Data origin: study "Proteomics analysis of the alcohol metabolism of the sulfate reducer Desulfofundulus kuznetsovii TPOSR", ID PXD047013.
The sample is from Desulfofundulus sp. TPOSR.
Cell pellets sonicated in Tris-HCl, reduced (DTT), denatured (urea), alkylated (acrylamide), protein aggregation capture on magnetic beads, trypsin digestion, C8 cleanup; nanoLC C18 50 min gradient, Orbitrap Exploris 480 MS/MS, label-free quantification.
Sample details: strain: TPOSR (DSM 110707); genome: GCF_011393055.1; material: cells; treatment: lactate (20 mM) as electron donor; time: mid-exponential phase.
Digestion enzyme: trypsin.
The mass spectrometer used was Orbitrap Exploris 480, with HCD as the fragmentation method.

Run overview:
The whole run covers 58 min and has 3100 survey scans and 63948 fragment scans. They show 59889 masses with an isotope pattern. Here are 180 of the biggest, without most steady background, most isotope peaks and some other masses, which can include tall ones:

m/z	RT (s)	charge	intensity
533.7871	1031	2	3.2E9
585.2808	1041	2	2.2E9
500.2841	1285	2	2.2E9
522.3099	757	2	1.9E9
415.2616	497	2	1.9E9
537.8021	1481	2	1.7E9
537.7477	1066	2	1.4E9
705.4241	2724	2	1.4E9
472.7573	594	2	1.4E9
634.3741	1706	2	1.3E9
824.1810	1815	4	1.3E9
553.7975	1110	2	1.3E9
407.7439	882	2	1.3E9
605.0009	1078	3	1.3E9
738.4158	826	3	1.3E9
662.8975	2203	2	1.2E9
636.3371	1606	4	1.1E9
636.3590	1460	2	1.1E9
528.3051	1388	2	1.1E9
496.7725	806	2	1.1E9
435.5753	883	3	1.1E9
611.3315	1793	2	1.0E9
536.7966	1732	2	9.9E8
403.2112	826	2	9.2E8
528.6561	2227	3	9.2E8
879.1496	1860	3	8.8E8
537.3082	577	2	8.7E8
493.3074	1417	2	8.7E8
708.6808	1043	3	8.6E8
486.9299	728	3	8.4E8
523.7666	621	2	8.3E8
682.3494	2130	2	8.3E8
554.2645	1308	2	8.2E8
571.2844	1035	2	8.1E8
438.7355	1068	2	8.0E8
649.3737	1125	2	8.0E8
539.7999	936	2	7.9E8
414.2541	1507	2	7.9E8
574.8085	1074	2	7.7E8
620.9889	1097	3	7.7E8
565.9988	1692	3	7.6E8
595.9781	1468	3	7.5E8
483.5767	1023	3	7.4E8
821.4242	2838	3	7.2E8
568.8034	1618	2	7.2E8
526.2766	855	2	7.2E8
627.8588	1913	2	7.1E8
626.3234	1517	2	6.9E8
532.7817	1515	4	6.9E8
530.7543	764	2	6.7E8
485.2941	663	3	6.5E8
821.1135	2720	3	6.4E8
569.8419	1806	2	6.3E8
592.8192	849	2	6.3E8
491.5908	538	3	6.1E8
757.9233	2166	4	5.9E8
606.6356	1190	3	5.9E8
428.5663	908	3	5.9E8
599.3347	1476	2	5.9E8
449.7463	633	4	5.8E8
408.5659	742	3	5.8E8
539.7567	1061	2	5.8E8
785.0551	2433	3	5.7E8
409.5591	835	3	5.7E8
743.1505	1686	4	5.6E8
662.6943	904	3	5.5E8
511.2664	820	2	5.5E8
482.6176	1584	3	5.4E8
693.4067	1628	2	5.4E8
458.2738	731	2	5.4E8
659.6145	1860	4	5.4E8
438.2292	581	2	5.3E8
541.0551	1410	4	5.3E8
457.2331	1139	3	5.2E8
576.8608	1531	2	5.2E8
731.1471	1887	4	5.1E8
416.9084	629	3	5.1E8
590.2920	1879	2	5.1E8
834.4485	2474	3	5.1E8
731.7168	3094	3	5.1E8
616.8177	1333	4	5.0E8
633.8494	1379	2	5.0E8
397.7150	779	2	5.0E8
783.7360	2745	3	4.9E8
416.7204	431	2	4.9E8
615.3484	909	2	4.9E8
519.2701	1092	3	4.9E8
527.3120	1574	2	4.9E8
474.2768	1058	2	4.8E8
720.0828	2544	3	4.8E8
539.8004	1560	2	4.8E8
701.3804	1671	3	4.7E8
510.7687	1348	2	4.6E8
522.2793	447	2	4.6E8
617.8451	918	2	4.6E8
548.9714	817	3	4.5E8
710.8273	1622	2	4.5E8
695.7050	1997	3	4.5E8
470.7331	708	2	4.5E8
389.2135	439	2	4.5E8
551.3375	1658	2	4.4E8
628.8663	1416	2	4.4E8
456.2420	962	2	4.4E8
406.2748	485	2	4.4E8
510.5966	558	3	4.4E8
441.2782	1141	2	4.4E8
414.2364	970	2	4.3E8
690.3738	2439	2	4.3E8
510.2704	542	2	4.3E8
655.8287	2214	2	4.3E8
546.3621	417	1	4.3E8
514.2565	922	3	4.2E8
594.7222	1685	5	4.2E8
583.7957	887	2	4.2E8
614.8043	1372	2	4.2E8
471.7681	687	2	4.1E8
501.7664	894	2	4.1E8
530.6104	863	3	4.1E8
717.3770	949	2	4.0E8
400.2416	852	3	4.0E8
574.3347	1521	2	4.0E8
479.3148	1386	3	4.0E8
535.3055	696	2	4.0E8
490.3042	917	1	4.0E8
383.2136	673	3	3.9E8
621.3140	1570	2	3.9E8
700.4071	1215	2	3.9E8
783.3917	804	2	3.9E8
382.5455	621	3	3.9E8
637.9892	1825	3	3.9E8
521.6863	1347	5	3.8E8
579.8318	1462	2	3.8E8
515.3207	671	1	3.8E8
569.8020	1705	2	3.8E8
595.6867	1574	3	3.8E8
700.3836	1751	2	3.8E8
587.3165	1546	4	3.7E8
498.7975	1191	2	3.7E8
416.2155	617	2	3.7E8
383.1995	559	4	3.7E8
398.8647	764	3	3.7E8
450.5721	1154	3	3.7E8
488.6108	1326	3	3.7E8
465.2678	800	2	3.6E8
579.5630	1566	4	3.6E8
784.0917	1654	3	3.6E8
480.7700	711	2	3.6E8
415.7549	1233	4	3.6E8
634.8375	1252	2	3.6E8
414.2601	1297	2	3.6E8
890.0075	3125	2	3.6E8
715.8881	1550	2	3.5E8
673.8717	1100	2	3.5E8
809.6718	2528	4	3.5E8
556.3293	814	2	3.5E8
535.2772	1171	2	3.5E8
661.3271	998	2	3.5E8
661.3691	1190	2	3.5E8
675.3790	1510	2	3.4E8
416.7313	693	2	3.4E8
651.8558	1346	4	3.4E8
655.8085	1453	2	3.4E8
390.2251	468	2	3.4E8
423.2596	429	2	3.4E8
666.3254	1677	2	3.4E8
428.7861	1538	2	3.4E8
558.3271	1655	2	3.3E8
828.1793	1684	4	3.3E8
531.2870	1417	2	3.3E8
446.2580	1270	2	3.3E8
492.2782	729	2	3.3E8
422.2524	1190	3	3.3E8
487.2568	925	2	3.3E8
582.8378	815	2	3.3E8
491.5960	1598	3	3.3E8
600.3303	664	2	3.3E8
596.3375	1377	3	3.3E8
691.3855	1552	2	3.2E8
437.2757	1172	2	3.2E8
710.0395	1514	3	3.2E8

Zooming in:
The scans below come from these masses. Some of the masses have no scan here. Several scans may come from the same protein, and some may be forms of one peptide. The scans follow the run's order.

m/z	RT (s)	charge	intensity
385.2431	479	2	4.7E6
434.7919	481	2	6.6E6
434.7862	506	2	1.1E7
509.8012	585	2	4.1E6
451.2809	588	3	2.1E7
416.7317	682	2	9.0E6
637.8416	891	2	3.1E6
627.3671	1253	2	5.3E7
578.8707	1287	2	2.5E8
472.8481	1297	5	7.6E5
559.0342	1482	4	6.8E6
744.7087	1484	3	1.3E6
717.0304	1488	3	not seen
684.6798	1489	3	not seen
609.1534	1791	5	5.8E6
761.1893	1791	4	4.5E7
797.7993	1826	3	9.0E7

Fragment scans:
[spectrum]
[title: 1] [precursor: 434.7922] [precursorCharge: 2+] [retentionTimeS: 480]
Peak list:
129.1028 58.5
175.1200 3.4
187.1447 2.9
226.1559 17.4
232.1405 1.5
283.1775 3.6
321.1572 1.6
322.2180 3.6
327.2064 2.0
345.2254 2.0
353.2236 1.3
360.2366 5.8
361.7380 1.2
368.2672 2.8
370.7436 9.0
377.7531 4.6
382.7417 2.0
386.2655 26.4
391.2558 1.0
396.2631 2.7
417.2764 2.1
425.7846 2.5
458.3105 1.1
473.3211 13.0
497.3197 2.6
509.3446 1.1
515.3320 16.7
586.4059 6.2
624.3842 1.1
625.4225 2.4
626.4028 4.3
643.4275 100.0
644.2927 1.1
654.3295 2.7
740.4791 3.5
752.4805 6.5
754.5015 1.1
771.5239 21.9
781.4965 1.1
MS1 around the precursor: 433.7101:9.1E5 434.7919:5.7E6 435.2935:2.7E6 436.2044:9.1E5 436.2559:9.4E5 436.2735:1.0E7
Peak annotations: y6 (643.43) | y1-H2O (129.10) | y7^2+ (386.27) | y7 (771.52) | b2 (226.16) | y4 (473.32) | y5 (586.41) | y3 (360.24) | y7-NH3^2+ (377.75) | y6-NH3 (626.40) | b3 (283.18) | y6^2+ (322.22) | a4 (368.27) | b4 (396.26) | prec-H2O^2+ (425.78) | b7-NH3^2+ (353.22) | b7^2+ (361.74) | b5 (509.34) | y7-NH3 (754.50)
Peptide candidates:
- PKGILGRK | 99%
Source protein: Large ribosomal subunit protein uL3 (rplC, A0A1M6G7L0, Desulfofundulus thermosubterraneus)

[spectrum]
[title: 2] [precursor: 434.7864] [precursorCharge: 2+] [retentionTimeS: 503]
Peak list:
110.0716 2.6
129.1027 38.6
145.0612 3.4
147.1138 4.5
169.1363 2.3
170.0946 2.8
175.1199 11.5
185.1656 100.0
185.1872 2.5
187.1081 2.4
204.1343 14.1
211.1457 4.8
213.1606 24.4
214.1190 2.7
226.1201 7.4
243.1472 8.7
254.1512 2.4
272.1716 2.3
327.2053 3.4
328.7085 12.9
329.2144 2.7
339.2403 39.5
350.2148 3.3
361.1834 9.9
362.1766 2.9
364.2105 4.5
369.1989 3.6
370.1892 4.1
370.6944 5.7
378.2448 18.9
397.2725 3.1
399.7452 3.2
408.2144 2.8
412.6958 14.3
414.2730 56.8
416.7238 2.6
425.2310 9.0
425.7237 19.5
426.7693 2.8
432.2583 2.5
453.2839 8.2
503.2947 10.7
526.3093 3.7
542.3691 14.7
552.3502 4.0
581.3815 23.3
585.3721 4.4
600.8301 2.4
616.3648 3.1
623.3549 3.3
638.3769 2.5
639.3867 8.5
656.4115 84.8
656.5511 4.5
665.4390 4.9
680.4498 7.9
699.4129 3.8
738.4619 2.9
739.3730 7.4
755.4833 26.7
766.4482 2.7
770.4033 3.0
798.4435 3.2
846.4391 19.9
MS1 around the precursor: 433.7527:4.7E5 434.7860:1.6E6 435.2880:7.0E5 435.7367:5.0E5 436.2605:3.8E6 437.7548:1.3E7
Peak annotations: a2 (185.17) | y6 (656.41) | y4 (414.27) | int(KPL) (339.24) | y7 (755.48) | b2 (213.16) | y7^2+ (378.24) | y5 (542.37) | y2 (204.13) | y6^2+ (328.71) | int(NK) (243.15) | y6-NH3 (639.39) | int(NKPL) (453.28) | b6 (665.44) | int(PL) (211.15) | b5 (552.35) | b3 (327.21) | b7^2+ (397.27) | y7-NH3 (738.46) | int(VN) (214.12) | y2-NH3 (187.11)
Peptide candidates:
- LVNKPLKG | 99%
Source protein: Large ribosomal subunit protein uL3 (rplC, A0A1M6G7L0, Desulfofundulus thermosubterraneus)

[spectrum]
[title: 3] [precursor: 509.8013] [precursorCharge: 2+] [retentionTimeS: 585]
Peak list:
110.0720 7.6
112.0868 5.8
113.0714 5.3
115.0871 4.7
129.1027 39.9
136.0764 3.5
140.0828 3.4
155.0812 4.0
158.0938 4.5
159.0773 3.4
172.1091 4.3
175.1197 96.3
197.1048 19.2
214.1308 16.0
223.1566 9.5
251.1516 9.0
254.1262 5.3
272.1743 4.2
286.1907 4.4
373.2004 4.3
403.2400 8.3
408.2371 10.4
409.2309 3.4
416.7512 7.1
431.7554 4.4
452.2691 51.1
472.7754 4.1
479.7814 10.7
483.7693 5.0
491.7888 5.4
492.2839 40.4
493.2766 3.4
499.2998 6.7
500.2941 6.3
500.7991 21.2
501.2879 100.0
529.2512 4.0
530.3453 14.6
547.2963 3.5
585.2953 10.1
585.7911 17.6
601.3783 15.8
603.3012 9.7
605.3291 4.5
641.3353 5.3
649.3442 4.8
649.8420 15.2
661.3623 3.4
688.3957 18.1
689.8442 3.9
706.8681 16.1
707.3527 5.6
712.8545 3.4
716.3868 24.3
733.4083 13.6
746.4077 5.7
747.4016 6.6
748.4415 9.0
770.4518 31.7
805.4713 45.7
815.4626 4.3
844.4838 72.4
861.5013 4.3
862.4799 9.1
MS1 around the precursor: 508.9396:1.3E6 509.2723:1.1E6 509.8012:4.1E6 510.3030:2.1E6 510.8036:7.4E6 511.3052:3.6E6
Peak annotations: prec-NH3^2+ (501.29) | y1 (175.12) | b9 (844.48) | y8 (805.47) | b8 (716.39) | prec-H2O^2+ (500.80) | b2-NH3 (197.10) | a8 (688.40) | b2 (214.13) | y6 (601.38) | y5 (530.35) | b7-H2O (585.30) | b7 (603.30) | y7 (748.44) | y8^2+ (403.24) | imm R-NH3 (112.09) | b3-NH3 (254.13) | y1-NH3 (158.09) | y2-NH3 (286.19) | y9-NH3^2+ (472.78) | b6-NH3 (529.25)
Peptide candidates:
- GRGFAGGIKR | 99%
Source protein: Large ribosomal subunit protein uL3 (rplC, A0A1M6G7L0, Desulfofundulus thermosubterraneus)

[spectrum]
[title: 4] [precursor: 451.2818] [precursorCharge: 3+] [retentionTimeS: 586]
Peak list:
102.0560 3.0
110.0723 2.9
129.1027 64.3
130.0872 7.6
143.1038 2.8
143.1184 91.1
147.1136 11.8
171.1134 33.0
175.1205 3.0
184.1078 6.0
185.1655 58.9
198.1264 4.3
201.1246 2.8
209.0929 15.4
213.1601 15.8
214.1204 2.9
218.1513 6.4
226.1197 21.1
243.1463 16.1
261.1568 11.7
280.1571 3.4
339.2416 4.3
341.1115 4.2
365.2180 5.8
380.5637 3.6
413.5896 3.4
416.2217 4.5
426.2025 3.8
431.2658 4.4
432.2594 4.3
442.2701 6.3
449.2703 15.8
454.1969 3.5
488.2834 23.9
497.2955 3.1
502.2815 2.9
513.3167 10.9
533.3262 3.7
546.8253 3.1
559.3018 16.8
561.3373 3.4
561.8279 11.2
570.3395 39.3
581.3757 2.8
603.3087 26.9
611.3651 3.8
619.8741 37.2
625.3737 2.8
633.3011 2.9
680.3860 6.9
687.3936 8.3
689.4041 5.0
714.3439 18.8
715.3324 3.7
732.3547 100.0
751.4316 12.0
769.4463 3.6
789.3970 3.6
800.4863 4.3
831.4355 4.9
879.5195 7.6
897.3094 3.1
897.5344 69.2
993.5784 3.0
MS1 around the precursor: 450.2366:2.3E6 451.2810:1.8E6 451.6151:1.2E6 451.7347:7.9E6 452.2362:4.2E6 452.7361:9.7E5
Against scan 2, the neutral mass is about 483.27 Da heavier. Shared peaks include scan 2's b2. Shifted by that mass, divided by the ion's charge: that scan's y2 to 687.39 (y6 here), y4 to 897.53 (y8 here), y6^2+ to 570.34 (y10^2+ here), y7^2+ to 619.87 (y11^2+ here).
Peak annotations: y8 (897.53) | y1-H2O (129.10) | a2 (185.17) | y10^2+ (570.34) | y11^2+ (619.87) | y5 (559.30) | y8^2+ (449.27) | b2 (213.16) | y1 (147.11) | y10-NH3^2+ (561.83) | y9^2+ (513.32) | y6 (687.39) | y1-NH3 (130.09) | int(PLKGHF) (680.39) | y2 (218.15) | y3 (365.22) | int(KPL) (339.24) | y7 (800.49) | y11-NH3^2+ (611.37) | y10^3+ (380.56) | y5^2+ (280.16) | imm H (110.07) | y4 (502.28) | y2-NH3 (201.12)
Peptide candidates:
- LVNKPLKGHFAK | 99%
Source protein: Large ribosomal subunit protein uL3 (rplC, A0A1M6G7L0, Desulfofundulus thermosubterraneus)
Probably mixed in: AVEDGGLNK [z=2] - b2 (171.11) | y2 (261.16) | y4 (431.27) | y5 (488.28) | y6 (603.31) | y7 (732.35)

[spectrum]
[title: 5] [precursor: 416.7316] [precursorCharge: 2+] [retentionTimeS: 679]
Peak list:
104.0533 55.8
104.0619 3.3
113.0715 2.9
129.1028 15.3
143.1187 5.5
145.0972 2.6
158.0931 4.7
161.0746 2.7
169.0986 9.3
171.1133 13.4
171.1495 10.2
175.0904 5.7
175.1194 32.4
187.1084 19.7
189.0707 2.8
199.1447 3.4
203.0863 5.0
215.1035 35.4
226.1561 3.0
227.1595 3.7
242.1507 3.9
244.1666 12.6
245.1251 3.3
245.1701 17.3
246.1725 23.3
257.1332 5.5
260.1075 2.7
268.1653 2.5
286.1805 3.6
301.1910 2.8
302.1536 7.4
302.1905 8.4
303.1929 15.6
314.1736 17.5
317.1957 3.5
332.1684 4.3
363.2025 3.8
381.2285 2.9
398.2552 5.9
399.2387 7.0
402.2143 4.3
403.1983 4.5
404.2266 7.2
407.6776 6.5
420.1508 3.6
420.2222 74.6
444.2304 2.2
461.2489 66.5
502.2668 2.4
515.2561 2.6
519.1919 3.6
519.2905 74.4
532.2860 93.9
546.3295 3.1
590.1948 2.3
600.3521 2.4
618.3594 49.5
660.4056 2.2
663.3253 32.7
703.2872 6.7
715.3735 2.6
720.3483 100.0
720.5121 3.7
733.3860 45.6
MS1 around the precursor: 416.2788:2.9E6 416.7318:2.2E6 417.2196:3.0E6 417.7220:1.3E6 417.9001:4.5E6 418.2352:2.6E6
Peak annotations: y4 (420.22) | y5 (519.29) | y6 (618.36) | y7 (733.39) | b2 (215.10) | y1 (175.12) | a2 (187.11) | b3 (314.17) | y1-NH3 (158.09) | y4-NH3 (403.20) | y4-H2O (402.21) | y3 (363.20) | a3 (286.18) | y2-NH3 (245.13) | y7-H2O (715.37) | y6-H2O (600.35) | y5-NH3 (502.27)
Peptide candidates:
- VDVVGTSR | 99%
Source protein: Large ribosomal subunit protein uL3 (rplC, A0A1M6G7L0, Desulfofundulus thermosubterraneus)

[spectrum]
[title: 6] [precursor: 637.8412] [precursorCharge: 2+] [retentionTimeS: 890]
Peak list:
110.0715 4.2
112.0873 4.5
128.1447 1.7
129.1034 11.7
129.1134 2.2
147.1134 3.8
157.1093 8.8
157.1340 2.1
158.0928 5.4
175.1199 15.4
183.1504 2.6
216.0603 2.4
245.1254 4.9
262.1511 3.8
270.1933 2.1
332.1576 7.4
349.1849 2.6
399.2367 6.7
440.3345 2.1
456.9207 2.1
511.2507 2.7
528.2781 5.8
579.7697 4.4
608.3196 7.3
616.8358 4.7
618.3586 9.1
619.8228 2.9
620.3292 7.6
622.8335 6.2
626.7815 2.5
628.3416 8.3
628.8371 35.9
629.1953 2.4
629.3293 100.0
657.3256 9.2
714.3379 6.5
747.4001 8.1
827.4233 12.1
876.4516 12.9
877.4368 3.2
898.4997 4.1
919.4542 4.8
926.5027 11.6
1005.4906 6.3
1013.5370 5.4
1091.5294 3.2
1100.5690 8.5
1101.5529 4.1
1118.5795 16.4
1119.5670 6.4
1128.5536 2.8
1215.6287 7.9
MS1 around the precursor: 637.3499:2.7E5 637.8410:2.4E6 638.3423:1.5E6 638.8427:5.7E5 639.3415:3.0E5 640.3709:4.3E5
Peak annotations: prec-NH3^2+ (629.33) | prec-H2O^2+ (628.84) | y10 (1118.58) | y1 (175.12) | y8 (876.45) | b7 (827.42) | b8 (926.50) | b5 (657.33) | y6 (618.36) | y1-H2O (157.11) | b10 (1100.57) | y7 (747.40) | y3-NH3 (332.16) | b3 (399.24) | b6 (714.34) | y9 (1005.49) | b4 (528.28) | y1-NH3 (158.09) | b9 (1013.54) | y2-NH3 (245.13) | imm R-NH3 (112.09) | a8 (898.50) | y10-NH3 (1101.55) | y2 (262.15) | b4-NH3 (511.25) | y3 (349.18) | a1 (129.11) | b2 (270.19)
Peptide candidates:
- RLEEEGLVSSR | 99%
Source protein: PadR family transcriptional regulator (GFC01_01065, A0A6N7IMQ6, Desulfofundulus thermobenzoicus)

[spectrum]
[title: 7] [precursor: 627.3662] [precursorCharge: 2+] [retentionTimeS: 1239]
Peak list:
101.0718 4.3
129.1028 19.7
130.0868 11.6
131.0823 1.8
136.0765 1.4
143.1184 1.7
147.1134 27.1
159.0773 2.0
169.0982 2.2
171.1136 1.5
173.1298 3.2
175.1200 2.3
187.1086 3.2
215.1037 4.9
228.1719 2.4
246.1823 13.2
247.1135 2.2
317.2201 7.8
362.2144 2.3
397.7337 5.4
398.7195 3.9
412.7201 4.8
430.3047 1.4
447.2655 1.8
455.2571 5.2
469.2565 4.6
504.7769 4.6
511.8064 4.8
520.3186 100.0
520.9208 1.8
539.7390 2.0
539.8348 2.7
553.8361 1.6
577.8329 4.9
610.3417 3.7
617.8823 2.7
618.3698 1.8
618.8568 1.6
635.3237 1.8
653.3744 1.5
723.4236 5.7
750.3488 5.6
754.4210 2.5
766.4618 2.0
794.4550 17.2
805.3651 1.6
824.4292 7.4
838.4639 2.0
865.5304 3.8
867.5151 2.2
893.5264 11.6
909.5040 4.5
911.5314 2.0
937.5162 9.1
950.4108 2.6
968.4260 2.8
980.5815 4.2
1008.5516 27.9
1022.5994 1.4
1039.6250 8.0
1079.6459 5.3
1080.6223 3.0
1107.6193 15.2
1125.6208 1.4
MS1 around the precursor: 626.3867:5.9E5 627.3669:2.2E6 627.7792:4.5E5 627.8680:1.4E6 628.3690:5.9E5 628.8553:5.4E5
Peak annotations: y9^2+ (520.32) | b9 (1008.55) | y1 (147.11) | y1-H2O (129.10) | b10 (1107.62) | y2 (246.18) | y1-NH3 (130.09) | b8 (937.52) | y9 (1039.63) | y3 (317.22) | b7 (824.43) | y10^2+ (577.83) | b2 (215.10) | b7^2+ (412.72) | y9-NH3^2+ (511.81) | b8^2+ (469.26) | b9^2+ (504.78) | a2 (187.11) | y2-H2O (228.17) | int(AV-CO) (143.12) | prec-NH3^2+ (618.86) | int(AV) (171.11) | y9-NH3 (1022.60) | y4 (430.30)
Peptide candidates:
- VDPERNLLAVK | 99%
Source protein: Large ribosomal subunit protein uL3 (rplC, A0A1M6G7L0, Desulfofundulus thermosubterraneus)

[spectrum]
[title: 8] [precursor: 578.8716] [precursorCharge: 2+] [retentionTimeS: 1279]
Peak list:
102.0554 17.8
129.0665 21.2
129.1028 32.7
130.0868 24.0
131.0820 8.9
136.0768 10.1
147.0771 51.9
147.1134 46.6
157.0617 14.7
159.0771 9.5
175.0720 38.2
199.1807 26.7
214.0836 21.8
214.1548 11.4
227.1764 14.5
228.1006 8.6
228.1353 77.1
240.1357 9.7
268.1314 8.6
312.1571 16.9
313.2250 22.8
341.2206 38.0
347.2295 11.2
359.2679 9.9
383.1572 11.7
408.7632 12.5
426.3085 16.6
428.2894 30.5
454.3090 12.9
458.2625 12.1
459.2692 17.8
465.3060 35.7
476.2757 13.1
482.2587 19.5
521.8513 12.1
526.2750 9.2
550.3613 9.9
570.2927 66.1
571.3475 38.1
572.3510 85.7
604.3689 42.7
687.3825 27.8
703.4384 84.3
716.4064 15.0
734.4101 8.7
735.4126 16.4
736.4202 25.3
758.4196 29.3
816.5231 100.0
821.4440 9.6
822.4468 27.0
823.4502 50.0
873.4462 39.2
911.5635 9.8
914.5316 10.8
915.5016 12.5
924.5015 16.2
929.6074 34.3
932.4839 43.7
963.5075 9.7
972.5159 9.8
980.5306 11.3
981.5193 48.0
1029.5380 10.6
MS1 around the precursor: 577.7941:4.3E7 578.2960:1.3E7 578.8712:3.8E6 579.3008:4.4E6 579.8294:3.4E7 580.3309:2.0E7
Peak annotations: y7 (816.52) | y6 (703.44) | b3 (228.14) | y1 (147.11) | y5 (604.37) | b4 (341.22) | y8^2+ (465.31) | y8 (929.61) | y1-H2O (129.10) | y1-NH3 (130.09) | a4 (313.23) | imm E (102.06) | a5 (426.31) | y4 (476.28) | b5 (454.31) | y7^2+ (408.76) | y9^2+ (521.85) | y4-H2O (458.26) | y3 (347.23) | y10^2+ (550.36) | b9 (911.56)
Peptide candidates:
- GGLLLVKETVK | 99%
Source protein: Large ribosomal subunit protein uL3 (rplC, A0A1M6G7L0, Desulfofundulus thermosubterraneus)
Probably mixed in: SSGTSYPDVLK [z=2] - b2 (175.07) | y3 (359.27) | y5 (571.35) | y6 (734.41) | y7 (821.44)

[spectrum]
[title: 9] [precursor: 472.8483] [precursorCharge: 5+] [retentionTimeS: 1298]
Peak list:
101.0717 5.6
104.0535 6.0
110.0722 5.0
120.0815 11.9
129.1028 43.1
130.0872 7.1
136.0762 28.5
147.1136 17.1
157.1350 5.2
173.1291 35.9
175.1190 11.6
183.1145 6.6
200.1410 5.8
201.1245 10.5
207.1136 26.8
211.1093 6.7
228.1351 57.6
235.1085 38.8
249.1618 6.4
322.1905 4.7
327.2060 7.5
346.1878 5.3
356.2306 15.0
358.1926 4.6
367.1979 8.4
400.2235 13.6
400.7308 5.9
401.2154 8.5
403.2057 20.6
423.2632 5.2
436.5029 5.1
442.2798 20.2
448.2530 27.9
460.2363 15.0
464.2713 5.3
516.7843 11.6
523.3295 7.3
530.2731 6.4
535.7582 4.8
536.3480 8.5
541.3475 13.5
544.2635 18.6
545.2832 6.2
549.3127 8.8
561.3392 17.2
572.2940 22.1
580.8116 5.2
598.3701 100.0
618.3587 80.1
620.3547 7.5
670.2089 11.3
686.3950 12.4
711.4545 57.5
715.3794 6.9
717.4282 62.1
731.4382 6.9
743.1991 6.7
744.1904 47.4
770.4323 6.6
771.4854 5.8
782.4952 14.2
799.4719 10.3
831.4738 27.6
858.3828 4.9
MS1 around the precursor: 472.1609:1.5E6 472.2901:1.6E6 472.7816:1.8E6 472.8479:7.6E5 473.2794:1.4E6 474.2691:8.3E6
Peak annotations: imm Y (136.08) | y10-NH3^2+ (572.29) | b10^2+ (544.26) | y8^2+ (460.24) | imm F (120.08) | y9^2+ (516.78) | y1 (175.12) | y3 (401.22) | y6 (715.38) | b4-NH3^2+ (211.11) | imm Q (101.07) | y10^2+ (580.81) | b10-NH3^2+ (535.76) | y6^2+ (358.19)
Peptide candidates:
- KT[-18.0106]PERDGYSAIQLGFGEKPER | 10%
- KTPERDGYS[-18.0106]AIQLGFGEKPER | 10%
- KTPERD[-18.0106]GYSAIQLGFGEKPER | 10%
- KTPE[-18.0106]RDGYSAIQLGFGEKPER | 5%
Same sequence; the site is what is uncertain.
Source protein: Large ribosomal subunit protein uL3 (rplC, A0A1M6G7L0, Desulfofundulus thermosubterraneus), if the peptide is right

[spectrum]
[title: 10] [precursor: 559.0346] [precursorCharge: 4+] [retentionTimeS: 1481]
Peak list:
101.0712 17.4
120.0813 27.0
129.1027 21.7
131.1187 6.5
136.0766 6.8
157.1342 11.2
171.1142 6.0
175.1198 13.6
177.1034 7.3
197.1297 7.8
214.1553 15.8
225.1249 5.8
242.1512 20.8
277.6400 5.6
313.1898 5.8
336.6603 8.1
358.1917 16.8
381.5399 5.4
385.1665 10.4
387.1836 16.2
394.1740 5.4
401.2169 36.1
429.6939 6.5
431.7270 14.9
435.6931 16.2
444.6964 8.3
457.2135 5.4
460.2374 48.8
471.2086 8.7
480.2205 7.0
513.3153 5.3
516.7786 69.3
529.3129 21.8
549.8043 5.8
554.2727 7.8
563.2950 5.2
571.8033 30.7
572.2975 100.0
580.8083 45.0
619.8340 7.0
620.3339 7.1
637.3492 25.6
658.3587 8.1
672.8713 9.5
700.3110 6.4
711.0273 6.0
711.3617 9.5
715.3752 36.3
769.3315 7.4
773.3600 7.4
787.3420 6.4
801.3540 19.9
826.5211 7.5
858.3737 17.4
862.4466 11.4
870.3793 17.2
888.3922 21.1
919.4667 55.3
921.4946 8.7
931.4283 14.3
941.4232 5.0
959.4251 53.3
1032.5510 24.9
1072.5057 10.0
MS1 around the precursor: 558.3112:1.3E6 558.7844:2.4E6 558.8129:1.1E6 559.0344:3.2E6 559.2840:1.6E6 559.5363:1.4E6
Peak annotations: -
Peptide candidates: no reliable match

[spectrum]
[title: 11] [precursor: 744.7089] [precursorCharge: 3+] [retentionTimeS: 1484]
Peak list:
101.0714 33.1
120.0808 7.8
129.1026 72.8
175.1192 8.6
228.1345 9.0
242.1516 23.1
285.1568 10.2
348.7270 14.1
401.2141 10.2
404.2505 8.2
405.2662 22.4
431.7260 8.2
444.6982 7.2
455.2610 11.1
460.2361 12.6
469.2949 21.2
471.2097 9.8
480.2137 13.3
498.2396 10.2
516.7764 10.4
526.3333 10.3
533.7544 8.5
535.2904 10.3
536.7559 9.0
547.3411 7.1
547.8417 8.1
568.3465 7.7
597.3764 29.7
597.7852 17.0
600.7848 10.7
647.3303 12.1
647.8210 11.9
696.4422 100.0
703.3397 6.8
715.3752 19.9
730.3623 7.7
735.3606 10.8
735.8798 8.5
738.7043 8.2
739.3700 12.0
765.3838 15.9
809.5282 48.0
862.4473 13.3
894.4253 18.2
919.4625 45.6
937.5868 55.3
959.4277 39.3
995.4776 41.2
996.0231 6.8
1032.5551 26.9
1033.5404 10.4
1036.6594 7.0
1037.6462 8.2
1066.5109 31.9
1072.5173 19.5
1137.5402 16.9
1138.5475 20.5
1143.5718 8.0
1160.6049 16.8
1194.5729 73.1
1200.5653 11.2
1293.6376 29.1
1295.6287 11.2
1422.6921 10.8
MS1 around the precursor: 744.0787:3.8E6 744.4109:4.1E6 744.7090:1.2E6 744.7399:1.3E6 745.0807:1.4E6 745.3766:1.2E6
Peak annotations: y8 (919.46) | b9 (959.43) | imm Q (101.07) | y19-NH3^2+ (1066.51) | y9 (1032.56) | y6 (715.38) | b10 (1072.52) | y10 (1160.60) | b9^2+ (480.21) | y7 (862.45) | y8^2+ (460.24) | b12-H2O (1295.63) | b11 (1200.57) | b11^2+ (600.78) | y9^2+ (516.78) | y3 (401.21) | b9-H2O^2+ (471.21) | b10^2+ (536.76) | y1 (175.12) | prec-H2O^3+ (738.70) | y7^2+ (431.73) | y10-NH3 (1143.57) | imm F (120.08) | b8^2+ (444.70)
Peptide candidates:
- T[-18.0106]PERDGYSAIQLGFGEKPER | 15%
- TPERDGYS[-18.0106]AIQLGFGEKPER | 10%
- TPERD[-18.0106]GYSAIQLGFGEKPER | 10%
- TPE[-18.0106]RDGYSAIQLGFGEKPER | 5%
Same sequence; the site is what is uncertain.
Source protein: Large ribosomal subunit protein uL3 (rplC, A0A1M6G7L0, Desulfofundulus thermosubterraneus), if the peptide is right

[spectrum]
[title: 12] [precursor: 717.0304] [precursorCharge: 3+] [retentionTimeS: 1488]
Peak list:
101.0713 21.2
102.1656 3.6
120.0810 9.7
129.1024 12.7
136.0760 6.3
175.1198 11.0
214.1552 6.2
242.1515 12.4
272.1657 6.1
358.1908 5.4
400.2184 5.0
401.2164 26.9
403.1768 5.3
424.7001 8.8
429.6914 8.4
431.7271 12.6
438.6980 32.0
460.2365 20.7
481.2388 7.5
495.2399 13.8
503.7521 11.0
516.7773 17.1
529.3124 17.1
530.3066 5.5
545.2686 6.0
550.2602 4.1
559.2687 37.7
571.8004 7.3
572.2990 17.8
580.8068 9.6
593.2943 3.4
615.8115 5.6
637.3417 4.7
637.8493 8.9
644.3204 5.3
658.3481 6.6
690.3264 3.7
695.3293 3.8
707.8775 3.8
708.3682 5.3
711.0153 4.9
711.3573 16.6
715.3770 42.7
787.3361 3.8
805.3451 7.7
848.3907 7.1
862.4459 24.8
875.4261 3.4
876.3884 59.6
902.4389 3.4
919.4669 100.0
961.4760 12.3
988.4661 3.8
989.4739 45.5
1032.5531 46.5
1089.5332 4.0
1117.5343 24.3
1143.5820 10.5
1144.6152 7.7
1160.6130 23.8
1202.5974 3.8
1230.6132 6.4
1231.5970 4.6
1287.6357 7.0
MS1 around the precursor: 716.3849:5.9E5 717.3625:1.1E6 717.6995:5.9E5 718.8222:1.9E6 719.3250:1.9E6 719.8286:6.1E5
Peak annotations: y8 (919.47) | b8 (876.39) | y9 (1032.55) | b9 (989.47) | y6 (715.38) | b10^2+ (559.27) | b8^2+ (438.70) | y3 (401.22) | y7 (862.45) | b10 (1117.53) | y10 (1160.61) | imm Q (101.07) | y8^2+ (460.24) | y10-NH3^2+ (572.30) | y9^2+ (516.78) | y4 (529.31) | prec-NH3^3+ (711.36) | b9^2+ (495.24) | y7^2+ (431.73) | int(IQ) (242.15) | a9 (961.48) | y1 (175.12) | y10-NH3 (1143.58) | imm F (120.08) | y10^2+ (580.81) | b8-H2O^2+ (429.69) | b7 (805.35) | y10-H2O^2+ (571.80) | a8 (848.39) | b12 (1287.64) | y5 (658.35) | b11 (1230.61) | imm Y (136.08) | int(IQ-CO) (214.16) | b11^2+ (615.81) | y6^2+ (358.19) | b12^2+ (644.32) | b7^2+ (403.18) | int(SAIQ) (400.22) | b10-H2O^2+ (550.26) | a10 (1089.53) | y13-NH3^2+ (707.88) | b7-H2O (787.34) | y8-NH3 (902.44) | y16-NH3^2+ (875.43)
Peptide candidates:
- PERDGYSAIQLGFGEKPER | 99%
Source protein: Large ribosomal subunit protein uL3 (rplC, A0A1M6G7L0, Desulfofundulus thermosubterraneus)

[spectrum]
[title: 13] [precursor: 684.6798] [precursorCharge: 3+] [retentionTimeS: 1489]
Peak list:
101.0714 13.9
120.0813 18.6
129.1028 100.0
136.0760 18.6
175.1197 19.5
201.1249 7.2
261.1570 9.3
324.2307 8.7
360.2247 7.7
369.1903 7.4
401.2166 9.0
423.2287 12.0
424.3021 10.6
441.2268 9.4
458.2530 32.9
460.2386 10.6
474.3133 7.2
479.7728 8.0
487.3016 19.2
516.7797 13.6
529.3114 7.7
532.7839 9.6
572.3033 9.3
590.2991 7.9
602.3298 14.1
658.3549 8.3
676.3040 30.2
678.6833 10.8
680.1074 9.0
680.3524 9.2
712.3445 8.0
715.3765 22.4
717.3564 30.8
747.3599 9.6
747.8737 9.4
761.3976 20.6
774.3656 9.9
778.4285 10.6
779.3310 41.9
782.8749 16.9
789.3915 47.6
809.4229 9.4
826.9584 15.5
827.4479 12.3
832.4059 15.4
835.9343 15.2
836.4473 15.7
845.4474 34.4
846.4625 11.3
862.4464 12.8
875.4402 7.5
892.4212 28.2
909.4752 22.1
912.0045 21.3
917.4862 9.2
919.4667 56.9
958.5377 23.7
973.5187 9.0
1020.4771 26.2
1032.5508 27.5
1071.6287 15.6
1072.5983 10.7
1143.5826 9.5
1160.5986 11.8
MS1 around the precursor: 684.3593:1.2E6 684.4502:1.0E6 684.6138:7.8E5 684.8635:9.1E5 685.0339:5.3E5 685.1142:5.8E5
Against scan 12, this peptide measures about 97.05 Da lighter. Recurring here: scan 12's y4, y5, y6, y7, y8, y8^2+, y9 and y9^2+. Moved by the same mass: scan 12's b8 to 779.33 (b7 here), b9 to 892.42 (b8 here), b10 to 1020.48 (b9 here).
Peak annotations: y8 (919.47) | b7 (779.33) | b8 (892.42) | y9 (1032.55) | b9 (1020.48) | y6 (715.38) | y1 (175.12) | imm F (120.08) | imm Y (136.08) | imm Q (101.07) | y9^2+ (516.78) | y7 (862.45) | y8^2+ (460.24) | y10-NH3 (1143.58) | y3 (401.22) | y5 (658.35) | y4 (529.31)
Peptide candidates:
- ERDGYSAIQLGFGEKPER | 99%
Source protein: Large ribosomal subunit protein uL3 (rplC, A0A1M6G7L0, Desulfofundulus thermosubterraneus)

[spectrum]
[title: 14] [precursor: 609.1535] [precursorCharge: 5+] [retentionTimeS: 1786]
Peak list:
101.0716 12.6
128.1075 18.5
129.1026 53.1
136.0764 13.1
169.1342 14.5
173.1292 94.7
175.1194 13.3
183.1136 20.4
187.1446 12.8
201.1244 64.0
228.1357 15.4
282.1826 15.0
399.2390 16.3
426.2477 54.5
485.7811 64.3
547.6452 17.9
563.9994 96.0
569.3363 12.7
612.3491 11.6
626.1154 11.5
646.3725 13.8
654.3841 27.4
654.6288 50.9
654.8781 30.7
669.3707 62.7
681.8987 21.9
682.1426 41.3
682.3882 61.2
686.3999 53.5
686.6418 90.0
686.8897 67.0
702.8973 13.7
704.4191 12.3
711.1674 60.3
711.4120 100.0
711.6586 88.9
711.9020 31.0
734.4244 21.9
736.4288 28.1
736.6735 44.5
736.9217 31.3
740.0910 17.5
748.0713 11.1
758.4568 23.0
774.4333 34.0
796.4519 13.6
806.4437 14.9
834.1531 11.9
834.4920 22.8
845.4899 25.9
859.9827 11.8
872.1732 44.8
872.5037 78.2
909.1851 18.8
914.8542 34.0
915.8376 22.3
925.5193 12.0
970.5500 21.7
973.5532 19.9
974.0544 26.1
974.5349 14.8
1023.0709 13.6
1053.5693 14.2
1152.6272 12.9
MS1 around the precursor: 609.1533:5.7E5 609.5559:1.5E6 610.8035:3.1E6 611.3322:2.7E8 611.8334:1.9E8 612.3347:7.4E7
Peak annotations: y16^3+ (564.00) | a2 (173.13) | y24^3+ isotope (872.50) | b2 (201.12) | y7 (669.37) | y4 (426.25) | y24^3+ (872.17) | y25^3+ (914.85) | y16^2+ (845.49) | y23^3+ isotope (834.49) | b2-H2O (183.11) | y8^2+ (399.24) | b3-H2O (282.18) | y22^3+ (796.45) | y1 (175.12) | imm Q (101.07) | y23^3+ (834.15) | y6 (612.35)
Peptide candidates:
- VTVQNLEVVRVDPERNLLAVKGSVPGPR | 90%
Source protein: Large ribosomal subunit protein uL3 (rplC, A0A1M6G7L0, Desulfofundulus thermosubterraneus)

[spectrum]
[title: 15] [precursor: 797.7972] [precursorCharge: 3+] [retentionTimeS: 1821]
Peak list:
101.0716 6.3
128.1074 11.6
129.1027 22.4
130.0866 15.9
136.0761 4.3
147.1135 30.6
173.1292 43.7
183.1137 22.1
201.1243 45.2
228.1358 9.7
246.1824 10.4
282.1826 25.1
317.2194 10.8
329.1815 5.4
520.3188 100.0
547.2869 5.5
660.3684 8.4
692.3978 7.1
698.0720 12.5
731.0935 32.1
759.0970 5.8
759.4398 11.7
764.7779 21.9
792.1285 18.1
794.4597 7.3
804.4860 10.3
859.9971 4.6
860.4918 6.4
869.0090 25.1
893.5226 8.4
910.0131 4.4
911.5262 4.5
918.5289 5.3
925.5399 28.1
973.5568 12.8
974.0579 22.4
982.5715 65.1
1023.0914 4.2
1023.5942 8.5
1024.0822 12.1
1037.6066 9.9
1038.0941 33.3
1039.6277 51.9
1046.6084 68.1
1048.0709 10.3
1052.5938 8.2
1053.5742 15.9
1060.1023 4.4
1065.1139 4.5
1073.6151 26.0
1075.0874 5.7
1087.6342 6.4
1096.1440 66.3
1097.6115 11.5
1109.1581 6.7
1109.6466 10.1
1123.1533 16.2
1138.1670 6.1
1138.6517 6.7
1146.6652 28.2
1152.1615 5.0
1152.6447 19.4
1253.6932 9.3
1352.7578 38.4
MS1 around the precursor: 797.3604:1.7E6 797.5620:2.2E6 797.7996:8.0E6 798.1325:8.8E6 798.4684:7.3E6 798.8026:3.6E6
Relative to scan 14, this peptide measures about 650.36 Da lighter. The peaks in common include scan 14's b2. Shifted by that mass, divided by the ion's charge: that scan's y16^2+ to 520.32 (y9^2+ here), y25^3+ to 698.07 (y18^3+ here).
Peak annotations: y9^2+ (520.32) | y18^2+ (1046.61) | y19^2+ (1096.14) | b9 (982.57) | y9 (1039.63) | b2 (201.12) | a2 (173.13) | b12 (1352.76) | b18^2+ (1038.09) | y19^3+ (731.09) | y1 (147.11) | y20^2+ (1146.67) | y16^2+ (925.54) | b19^2+ (1073.62) | y15^2+ (869.01) | b3-H2O (282.18) | y17-NH3^2+ (974.06) | y1-H2O (129.10) | b2-H2O (183.11) | y20^3+ (764.78) | prec-NH3^3+ (792.13) | b20^2+ (1123.15) | y1-NH3 (130.09) | y17-H2O^2+ (973.56) | y18^3+ (698.07) | y3 (317.22) | y2 (246.18) | y14^2+ (804.49) | y18-H2O^2+ (1037.61) | int(VQ) (228.14) | b10 (1138.65) | y15-NH3^2+ (860.49) | y19-NH3^2+ (1087.63) | imm Q (101.07) | int(TVQ) (329.18) | y15-H2O^2+ (860.00)
Peptide candidates:
- VTVQNLEVVRVDPERNLLAVK | 99%
Source protein: Large ribosomal subunit protein uL3 (rplC, A0A1M6G7L0, Desulfofundulus thermosubterraneus)

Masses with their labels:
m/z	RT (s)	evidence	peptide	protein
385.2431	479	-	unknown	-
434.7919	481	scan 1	PKGILGRK	rplC
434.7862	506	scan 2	LVNKPLKG	rplC
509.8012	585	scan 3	GRGFAGGIKR	rplC
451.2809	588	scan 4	LVNKPLKGHFAK	rplC
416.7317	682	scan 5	VDVVGTSR	rplC
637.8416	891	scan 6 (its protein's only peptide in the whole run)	RLEEEGLVSSR	PadR family transcriptional regulator (A0A6N7IMQ6) (rests on one peptide)
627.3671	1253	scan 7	VDPERNLLAVK	rplC
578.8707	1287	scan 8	GGLLLVKETVK	rplC
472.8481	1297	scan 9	KT[-18.0106]PERDGYSAIQLGFGEKPER (only a guess)	rplC, if the peptide is right
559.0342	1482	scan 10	unknown	-
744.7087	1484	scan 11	T[-18.0106]PERDGYSAIQLGFGEKPER (only a guess)	rplC, if the peptide is right
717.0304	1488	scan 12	PERDGYSAIQLGFGEKPER	rplC
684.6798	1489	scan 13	ERDGYSAIQLGFGEKPER	rplC
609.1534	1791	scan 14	VTVQNLEVVRVDPERNLLAVKGSVPGPR	rplC
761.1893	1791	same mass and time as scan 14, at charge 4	VTVQNLEVVRVDPERNLLAVKGSVPGPR	rplC
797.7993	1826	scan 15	VTVQNLEVVRVDPERNLLAVK	rplC

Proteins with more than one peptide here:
- Scans 1, 2, 3, 4, 5, 7, 8, 12, 13, 14 and 15: 11 peptides of Large ribosomal subunit protein uL3 (rplC, A0A1M6G7L0, Desulfofundulus thermosubterraneus). These scans cover residues 2-9, 41-71, 108-125 and 169-207 of its 209 residues. Scans 9 and 11 may belong here too.